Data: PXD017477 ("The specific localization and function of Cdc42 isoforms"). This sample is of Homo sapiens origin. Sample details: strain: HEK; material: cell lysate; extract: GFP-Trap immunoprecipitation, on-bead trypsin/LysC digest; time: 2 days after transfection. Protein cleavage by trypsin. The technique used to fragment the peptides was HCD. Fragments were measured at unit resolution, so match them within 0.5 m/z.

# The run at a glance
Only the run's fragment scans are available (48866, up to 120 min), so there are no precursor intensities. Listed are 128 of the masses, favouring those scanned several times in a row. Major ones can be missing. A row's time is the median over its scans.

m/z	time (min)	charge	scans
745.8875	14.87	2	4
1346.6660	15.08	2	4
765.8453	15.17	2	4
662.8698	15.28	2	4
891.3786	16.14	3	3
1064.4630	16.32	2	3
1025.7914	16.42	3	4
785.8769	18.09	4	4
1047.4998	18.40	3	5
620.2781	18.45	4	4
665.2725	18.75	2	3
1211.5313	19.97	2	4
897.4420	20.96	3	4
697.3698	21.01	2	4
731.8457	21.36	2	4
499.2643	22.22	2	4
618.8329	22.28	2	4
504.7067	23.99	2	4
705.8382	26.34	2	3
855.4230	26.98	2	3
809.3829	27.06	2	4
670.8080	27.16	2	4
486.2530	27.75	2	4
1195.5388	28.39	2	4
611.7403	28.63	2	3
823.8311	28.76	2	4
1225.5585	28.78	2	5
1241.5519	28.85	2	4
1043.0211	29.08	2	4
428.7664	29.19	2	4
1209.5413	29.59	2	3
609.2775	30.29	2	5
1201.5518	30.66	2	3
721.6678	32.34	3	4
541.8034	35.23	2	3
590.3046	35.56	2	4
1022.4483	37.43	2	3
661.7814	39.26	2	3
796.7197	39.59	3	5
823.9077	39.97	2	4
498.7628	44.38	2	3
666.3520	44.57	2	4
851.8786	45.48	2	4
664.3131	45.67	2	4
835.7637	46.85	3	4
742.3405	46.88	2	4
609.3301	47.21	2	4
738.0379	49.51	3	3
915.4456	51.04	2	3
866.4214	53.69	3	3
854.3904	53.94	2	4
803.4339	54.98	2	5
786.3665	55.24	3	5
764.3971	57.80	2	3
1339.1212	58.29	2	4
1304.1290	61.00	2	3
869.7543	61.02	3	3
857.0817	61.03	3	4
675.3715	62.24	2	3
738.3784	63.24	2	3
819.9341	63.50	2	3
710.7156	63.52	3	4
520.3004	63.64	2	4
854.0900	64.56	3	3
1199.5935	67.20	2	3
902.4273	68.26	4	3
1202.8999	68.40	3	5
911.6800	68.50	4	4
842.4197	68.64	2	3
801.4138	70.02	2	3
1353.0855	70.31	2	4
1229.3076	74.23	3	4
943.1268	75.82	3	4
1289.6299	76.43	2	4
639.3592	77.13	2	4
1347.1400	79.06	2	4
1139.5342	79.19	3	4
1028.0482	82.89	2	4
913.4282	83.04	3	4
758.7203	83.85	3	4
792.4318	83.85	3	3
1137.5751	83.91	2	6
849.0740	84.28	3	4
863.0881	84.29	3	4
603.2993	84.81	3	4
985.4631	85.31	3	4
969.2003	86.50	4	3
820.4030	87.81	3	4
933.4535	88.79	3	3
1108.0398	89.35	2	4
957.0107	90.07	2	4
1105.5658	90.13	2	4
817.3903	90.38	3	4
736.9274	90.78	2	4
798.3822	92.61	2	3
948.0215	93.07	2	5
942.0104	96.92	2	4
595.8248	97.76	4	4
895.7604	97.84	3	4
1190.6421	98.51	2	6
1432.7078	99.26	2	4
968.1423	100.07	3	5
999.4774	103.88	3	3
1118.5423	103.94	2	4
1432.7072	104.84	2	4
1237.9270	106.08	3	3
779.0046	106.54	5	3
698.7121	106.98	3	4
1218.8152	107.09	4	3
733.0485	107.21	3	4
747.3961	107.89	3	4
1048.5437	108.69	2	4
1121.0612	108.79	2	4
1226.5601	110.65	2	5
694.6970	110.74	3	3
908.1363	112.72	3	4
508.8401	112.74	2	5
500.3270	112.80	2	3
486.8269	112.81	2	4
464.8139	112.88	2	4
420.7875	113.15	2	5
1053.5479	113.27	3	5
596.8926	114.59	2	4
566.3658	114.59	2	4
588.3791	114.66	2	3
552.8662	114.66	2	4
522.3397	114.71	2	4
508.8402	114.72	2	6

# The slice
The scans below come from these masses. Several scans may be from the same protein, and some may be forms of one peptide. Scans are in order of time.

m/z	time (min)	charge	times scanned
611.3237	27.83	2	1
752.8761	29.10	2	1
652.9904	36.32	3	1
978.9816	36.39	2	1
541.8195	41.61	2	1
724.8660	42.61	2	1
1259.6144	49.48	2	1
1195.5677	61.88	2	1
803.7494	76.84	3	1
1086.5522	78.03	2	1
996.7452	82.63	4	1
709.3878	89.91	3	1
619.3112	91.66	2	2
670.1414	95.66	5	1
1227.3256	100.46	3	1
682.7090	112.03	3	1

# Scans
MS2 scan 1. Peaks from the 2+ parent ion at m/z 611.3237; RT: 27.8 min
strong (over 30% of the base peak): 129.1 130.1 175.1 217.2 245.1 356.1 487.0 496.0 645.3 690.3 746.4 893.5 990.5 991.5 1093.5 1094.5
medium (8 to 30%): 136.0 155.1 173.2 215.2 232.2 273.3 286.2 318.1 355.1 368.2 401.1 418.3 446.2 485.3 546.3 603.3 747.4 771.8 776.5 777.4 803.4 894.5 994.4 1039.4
Interpreted peaks: 175.1 (y1), 215.2 (b2-NH3), 232.2 (b2), 496.0 (y9++), 645.3 (y6), 746.4 (y7), 747.4 (y7 M+1), 893.5 (y8), 894.5 (y8 M+1), 990.5 (y9), 991.5 (y9 M+1), 1093.5 (y10), 1094.5 (y10 M+1)
What it could be:
* KCPFTGNVSIR (prob. 90%)

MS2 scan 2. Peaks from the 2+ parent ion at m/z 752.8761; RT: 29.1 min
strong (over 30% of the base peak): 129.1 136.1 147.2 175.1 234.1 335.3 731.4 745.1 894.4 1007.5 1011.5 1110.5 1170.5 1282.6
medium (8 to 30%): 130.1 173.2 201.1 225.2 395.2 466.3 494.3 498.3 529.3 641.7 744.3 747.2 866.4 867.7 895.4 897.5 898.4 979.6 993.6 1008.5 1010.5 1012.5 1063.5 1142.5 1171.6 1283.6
Interpreted peaks: 129.1 (a1), 136.1 (imm Y), 147.2 (y1), 234.1 (y2), 335.3 (y3), 498.3 (y4 or b4-H2O), 731.4 (b6), 866.4 (a7), 894.4 (b7), 895.4 (b7 M+1), 979.6 (a8), 1007.5 (b8), 1008.5 (b8 M+1), 1170.5 (b9), 1171.6 (b9 M+1)
What it could be:
* REMVSQYLYTSK (prob. 99%)

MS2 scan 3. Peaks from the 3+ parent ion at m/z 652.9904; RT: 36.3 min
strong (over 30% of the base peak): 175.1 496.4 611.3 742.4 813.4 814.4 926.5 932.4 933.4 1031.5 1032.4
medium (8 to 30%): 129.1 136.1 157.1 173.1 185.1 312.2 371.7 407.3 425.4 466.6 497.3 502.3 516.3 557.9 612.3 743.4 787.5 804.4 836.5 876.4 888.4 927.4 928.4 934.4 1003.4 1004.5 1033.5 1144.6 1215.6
Interpreted peaks: 157.1 (y1-H2O or b2-H2O), 175.1 (y1 or b2), 312.2 (y2), 371.7 (y6++), 407.3 (y7++ or y3-H2O), 425.4 (y3), 466.6 (b9++), 496.4 (y4), 497.3 (y4 M+1), 516.3 (b10++), 611.3 (y5), 612.3 (y5 M+1), 742.4 (y6), 743.4 (y6 M+1), 804.4 (b7), 813.4 (y7), 814.4 (y7 M+1), 926.5 (y8), 927.4 (y8 M+1), 932.4 (b9), 933.4 (b9 M+1), 1031.5 (b10), 1032.4 (b10 M+1), 1144.6 (b11), 1215.6 (b12)
What it could be:
* SSSREQEAGVLAMDALHR (prob. 99%)

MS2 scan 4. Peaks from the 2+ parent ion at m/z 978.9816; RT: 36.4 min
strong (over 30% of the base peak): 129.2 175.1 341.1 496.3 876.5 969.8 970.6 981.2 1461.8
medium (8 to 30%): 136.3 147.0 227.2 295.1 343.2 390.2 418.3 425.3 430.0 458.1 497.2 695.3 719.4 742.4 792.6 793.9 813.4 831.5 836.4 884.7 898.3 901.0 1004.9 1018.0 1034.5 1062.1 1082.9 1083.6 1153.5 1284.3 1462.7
Same neutral mass as scan 3, in a different charge state and at about the same time. Recurring here: that scan's y3, y4, y6 and y7.
Interpreted peaks: 147.0 (a2), 175.1 (y1 or b2), 295.1 (y2-NH3), 390.2 (a4), 418.3 (b4), 425.3 (y3), 496.3 (y4), 497.2 (y4 M+1), 742.4 (y6), 813.4 (y7), 969.8 (prec-H2O++), 1153.5 (y11), 1461.8 (b14), 1462.7 (b14 M+1)
What it could be:
* SSSREQEAGVLAMDALHR (prob. 90%)

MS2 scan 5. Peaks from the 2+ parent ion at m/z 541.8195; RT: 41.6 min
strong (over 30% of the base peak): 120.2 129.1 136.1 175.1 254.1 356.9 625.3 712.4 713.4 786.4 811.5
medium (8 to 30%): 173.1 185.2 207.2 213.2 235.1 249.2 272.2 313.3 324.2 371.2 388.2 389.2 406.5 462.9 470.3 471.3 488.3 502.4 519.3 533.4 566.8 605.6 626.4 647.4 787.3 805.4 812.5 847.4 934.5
Interpreted peaks: 129.1 (a1), 175.1 (y1), 254.1 (b2-H2O or y2-H2O), 272.2 (b2 or y2), 356.9 (y6++ or b6++), 371.2 (b3 or y3), 406.5 (y7++ or b7++), 712.4 (y6), 713.4 (y6 M+1), 811.5 (y7), 812.5 (y7 M+1)
What it could be:
* RDVLDLVPR (prob. 55%)
* FSSKLLATSK picked at isotope +1 (prob. 10%)
More than one sequence is compatible with the scan.

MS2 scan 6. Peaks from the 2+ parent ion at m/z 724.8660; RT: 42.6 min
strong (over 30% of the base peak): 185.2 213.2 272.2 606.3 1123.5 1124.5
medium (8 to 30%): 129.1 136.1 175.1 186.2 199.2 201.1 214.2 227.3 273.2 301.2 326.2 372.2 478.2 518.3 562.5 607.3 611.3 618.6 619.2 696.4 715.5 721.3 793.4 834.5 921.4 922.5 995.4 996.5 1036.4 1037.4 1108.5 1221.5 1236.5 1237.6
Interpreted peaks: 129.1 (y1-H2O), 185.2 (a2), 213.2 (b2), 326.2 (b3), 562.5 (y10++), 606.3 (y5), 607.3 (y5 M+1), 619.2 (y11++), 721.3 (y6), 834.5 (y7), 921.4 (y8), 1036.4 (y9), 1037.4 (y9 M+1), 1123.5 (y10), 1124.5 (y10 M+1), 1236.5 (y11), 1237.6 (y11 M+1)
What it could be:
* VLISDSLDPCCRK (prob. 90%)

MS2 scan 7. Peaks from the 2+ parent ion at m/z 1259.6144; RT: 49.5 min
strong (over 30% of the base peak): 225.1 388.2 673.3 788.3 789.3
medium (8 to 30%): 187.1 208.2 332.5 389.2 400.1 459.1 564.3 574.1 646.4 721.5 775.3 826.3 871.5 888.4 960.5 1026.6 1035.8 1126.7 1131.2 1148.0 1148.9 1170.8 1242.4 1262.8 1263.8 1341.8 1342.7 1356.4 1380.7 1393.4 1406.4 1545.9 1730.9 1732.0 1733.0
Interpreted peaks: 225.1 (b2), 388.2 (b3), 389.2 (b3 M+1), 459.1 (b4), 574.1 (b5), 646.4 (y6), 673.3 (b6), 775.3 (y7), 788.3 (b7), 789.3 (b7 M+1), 871.5 (y8-NH3), 1262.8 (y11), 1263.8 (y11 M+1), 1730.9 (y15), 1732.0 (y15 M+1)
What it could be:
* SHYADVDPENQNFLLESNLGKK (prob. 99%)

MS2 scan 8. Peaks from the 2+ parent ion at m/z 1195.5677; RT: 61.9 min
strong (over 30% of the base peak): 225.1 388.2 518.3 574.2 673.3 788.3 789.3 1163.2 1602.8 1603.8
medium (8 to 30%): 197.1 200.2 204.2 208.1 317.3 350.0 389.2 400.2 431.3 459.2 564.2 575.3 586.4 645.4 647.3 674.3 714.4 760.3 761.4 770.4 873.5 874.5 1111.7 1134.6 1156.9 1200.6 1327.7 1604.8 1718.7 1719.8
Relative to scan 7, this peptide measures about 128.09 Da lighter. The peaks in common include that scan's b2, b3, b4, b5, b6 and b7. Shifted by that mass: that scan's y6 to 518.3 (y5 here), y7 to 647.3 (y6 here), y11 to 1134.6 (y10 here), y15 to 1602.8 (y14 here).
Interpreted peaks: 197.1 (a2), 204.2 (y2), 208.1 (b2-NH3), 225.1 (b2), 317.3 (y3), 388.2 (b3), 389.2 (b3 M+1), 431.3 (y4), 459.2 (b4), 518.3 (y5), 574.2 (b5), 575.3 (b5 M+1), 645.4 (a6), 647.3 (y6), 673.3 (b6), 674.3 (b6 M+1), 760.3 (y7 or a7), 770.4 (b7-H2O), 788.3 (b7), 789.3 (b7 M+1), 873.5 (y8), 874.5 (y8 M+1), 1134.6 (y10), 1602.8 (y14), 1603.8 (y14 M+1)
What it could be:
* SHYADVDPENQNFLLESNLGK (prob. 99%)

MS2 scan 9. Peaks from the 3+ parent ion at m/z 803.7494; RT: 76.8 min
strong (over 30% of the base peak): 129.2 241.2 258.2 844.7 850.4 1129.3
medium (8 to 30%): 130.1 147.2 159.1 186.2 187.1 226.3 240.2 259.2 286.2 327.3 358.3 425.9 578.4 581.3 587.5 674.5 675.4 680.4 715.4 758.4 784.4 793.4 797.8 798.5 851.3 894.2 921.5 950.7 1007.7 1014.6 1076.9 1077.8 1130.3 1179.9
Interpreted peaks: 240.2 (b2-H2O), 241.2 (b2-NH3), 258.2 (b2), 286.2 (y2-NH3), 581.3 (y4), 680.4 (y5), 793.4 (y6), 797.8 (prec-H2O+++), 844.7 (b8), 921.5 (y7), 1076.9 (y19++)
What it could be:
* EKGSTLDLSDLEAEKLVMFQR (prob. 90%)

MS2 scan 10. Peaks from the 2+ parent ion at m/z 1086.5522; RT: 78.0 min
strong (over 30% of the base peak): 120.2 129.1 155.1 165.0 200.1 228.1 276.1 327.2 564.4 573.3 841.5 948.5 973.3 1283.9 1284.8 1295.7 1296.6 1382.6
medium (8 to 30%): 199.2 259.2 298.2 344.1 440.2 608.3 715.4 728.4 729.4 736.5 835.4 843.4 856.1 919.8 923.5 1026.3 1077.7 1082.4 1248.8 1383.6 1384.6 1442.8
Interpreted peaks: 120.2 (imm F), 129.1 (y1-H2O), 200.1 (a2), 228.1 (b2), 327.2 (b3), 573.3 (y7), 736.5 (y8), 835.4 (y9), 923.5 (y18++), 948.5 (y10), 973.3 (y19++), 1077.7 (prec-H2O++), 1295.7 (y13), 1296.6 (y13 M+1), 1442.8 (y14)
What it could be:
* NLVQCGDFPHLLVYGPSGAGK (prob. 90%)

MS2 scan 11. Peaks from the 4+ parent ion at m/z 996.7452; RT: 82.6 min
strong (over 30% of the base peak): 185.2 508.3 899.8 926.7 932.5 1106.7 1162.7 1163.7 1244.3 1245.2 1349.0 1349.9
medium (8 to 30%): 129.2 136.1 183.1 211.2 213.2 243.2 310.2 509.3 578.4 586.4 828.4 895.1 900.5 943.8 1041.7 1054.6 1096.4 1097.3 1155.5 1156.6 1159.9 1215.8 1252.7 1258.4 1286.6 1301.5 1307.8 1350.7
Interpreted peaks: 129.2 (y1-H2O), 136.1 (imm Y), 185.2 (a2), 213.2 (b2), 310.2 (y2), 508.3 (y4), 509.3 (y4 M+1), 578.4 (b11++), 899.8 (y22+++ or y7), 926.7 (y15++), 943.8 (y23+++), 1041.7 (y17++), 1054.6 (b10), 1097.3 (y18-H2O++), 1155.5 (b11), 1156.6 (b11 M+1), 1162.7 (y19++), 1244.3 (y20++), 1286.6 (b12), 1349.0 (y22++)
What it could be:
* VLQNGGDKLETMPLYLEDDIRPDIKDDIYDPTYK picked at isotope +1 (prob. 30%)

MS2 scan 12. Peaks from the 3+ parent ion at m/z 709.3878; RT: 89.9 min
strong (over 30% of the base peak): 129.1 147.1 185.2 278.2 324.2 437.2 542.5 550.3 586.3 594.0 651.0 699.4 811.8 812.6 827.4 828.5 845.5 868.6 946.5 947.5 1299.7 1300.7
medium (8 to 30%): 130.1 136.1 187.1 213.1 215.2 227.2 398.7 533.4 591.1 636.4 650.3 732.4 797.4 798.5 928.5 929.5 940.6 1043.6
Interpreted peaks: 129.1 (y1-H2O), 136.1 (imm Y), 147.1 (y1), 278.2 (y2), 533.4 (b9-H2O++), 542.5 (b9++), 591.1 (y10++), 594.0 (b10++), 650.3 (b11++), 732.4 (b6), 811.8 (b14++), 827.4 (y7), 828.5 (y7 M+1), 845.5 (b7), 868.6 (b15++), 928.5 (b8-H2O), 929.5 (b8-H2O M+1), 940.6 (y8), 946.5 (b8), 947.5 (b8 M+1), 1043.6 (y9), 1299.7 (b11), 1300.7 (b11 M+1)
What it could be:
* GRLYELLTHCIPPEIIMK (prob. 90%)

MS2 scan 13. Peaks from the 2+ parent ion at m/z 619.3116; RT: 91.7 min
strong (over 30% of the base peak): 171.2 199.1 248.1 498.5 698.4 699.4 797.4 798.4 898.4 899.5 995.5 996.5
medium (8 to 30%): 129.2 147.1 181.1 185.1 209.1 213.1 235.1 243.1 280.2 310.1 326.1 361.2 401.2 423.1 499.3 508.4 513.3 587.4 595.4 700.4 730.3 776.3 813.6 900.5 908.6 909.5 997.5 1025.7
Interpreted peaks: 129.2 (y1-H2O), 147.1 (y1), 243.1 (b2), 248.1 (y2), 361.2 (y3), 423.1 (b4-H2O), 498.5 (y9++), 508.4 (y4), 595.4 (y5), 698.4 (y6), 730.3 (b7), 797.4 (y7), 798.4 (y7 M+1), 898.4 (y8), 899.5 (y8 M+1), 995.5 (y9), 996.5 (y9 M+1)
What it could be:
* [+42.0106]-AEPTVCSFLTK (prob. 90%)

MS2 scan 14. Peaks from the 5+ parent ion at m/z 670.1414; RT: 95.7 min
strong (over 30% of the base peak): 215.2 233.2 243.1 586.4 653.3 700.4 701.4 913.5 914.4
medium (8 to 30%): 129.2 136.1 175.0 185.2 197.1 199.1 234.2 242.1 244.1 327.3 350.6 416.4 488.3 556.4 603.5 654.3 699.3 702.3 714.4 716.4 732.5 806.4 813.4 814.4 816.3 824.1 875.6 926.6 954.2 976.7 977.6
Interpreted peaks: 136.1 (imm Y), 175.0 (y1), 215.2 (a2), 243.1 (b2), 327.3 (y5++), 556.4 (y4 or a5), 653.3 (y5), 654.3 (y5 M+1), 699.3 (y11++), 813.4 (b15++), 816.3 (y6), 913.5 (y7), 914.4 (y7 M+1), 926.6 (a8)
What it could be:
* LEVIERDVVSGSEVLHWVTHFPYPMYSR picked at isotope +1 (prob. 90%)

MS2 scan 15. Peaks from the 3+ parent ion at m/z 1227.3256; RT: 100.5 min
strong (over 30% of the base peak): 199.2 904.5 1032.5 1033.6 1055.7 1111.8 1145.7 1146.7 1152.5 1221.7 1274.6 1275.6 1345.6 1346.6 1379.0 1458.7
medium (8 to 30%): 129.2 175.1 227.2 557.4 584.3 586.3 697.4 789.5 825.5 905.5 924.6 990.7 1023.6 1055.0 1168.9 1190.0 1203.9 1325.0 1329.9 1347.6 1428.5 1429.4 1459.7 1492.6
Interpreted peaks: 175.1 (y1), 199.2 (a2), 227.2 (b2), 557.4 (y5), 584.3 (b6), 697.4 (b7), 789.5 (y7), 825.5 (b8), 904.5 (y8), 905.5 (y8 M+1), 924.6 (b9), 990.7 (b18++), 1023.6 (b10), 1032.5 (y9), 1033.6 (y9 M+1), 1055.0 (b19++ or b29-H2O+++), 1111.8 (b20++), 1145.7 (y10), 1152.5 (b11), 1190.0 (y32+++), 1203.9 (b22++), 1221.7 (prec-H2O+++), 1274.6 (y11), 1275.6 (y11 M+1), 1325.0 (b24++), 1345.6 (y12), 1346.6 (y12 M+1), 1379.0 (y24++), 1428.5 (y25++), 1458.7 (y13), 1459.7 (y13 M+1), 1492.6 (y26++)
What it could be:
* ILQDGGLQVVEKQNLSKEELIAELQDCEGLIVR (prob. 90%)

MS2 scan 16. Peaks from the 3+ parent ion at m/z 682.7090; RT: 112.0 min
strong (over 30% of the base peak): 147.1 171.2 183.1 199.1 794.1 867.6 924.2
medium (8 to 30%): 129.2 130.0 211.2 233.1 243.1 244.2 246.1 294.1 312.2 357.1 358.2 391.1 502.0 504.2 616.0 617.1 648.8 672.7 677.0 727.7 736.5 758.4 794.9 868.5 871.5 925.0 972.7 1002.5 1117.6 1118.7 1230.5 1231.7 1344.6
Interpreted peaks: none made
What it could be: no reliable match

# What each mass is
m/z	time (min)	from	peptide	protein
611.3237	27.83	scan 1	KCPFTGNVSIR	RPS11
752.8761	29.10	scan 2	REMVSQYLYTSK	DIAPH1
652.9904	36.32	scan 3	SSSREQEAGVLAMDALHR	BTAF1
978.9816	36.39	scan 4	SSSREQEAGVLAMDALHR	BTAF1
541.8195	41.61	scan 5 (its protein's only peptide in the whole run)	RDVLDLVPR (uncertain)	NUP210L, if the peptide is right (rests on one peptide)
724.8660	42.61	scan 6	VLISDSLDPCCRK	PHGDH
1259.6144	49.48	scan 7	SHYADVDPENQNFLLESNLGKK	SLC38A2
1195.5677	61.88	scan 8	SHYADVDPENQNFLLESNLGK	SLC38A2
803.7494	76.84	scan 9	EKGSTLDLSDLEAEKLVMFQR	SCD
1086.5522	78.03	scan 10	NLVQCGDFPHLLVYGPSGAGK	RFC3
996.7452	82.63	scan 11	VLQNGGDKLETMPLYLEDDIRPDIKDDIYDPTYK picked at isotope +1 (only a guess)	SCD, if the peptide is right
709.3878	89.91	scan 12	GRLYELLTHCIPPEIIMK	RFC3
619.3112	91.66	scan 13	[+42.0106]-AEPTVCSFLTK	ZC3HAV1L
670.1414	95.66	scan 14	LEVIERDVVSGSEVLHWVTHFPYPMYSR picked at isotope +1	STARD7
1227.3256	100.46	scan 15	ILQDGGLQVVEKQNLSKEELIAELQDCEGLIVR	PHGDH
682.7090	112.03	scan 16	no label	-

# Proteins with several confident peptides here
- Scans 6 and 15: 2 peptides of D-3-phosphoglycerate dehydrogenase (PHGDH, O43175). These scans cover residues 9-54 of its 533 residues.
- Scans 7 and 8: 2 peptides of Sodium-coupled neutral amino acid symporter 2 (SLC38A2, Q96QD8). These scans cover residues 39-60 of its 506 residues.
- Scans 10 and 12: 2 peptides of Replication factor C subunit 3 (RFC3, P40938). These scans cover residues 28-48 and 276-293 of its 356 residues.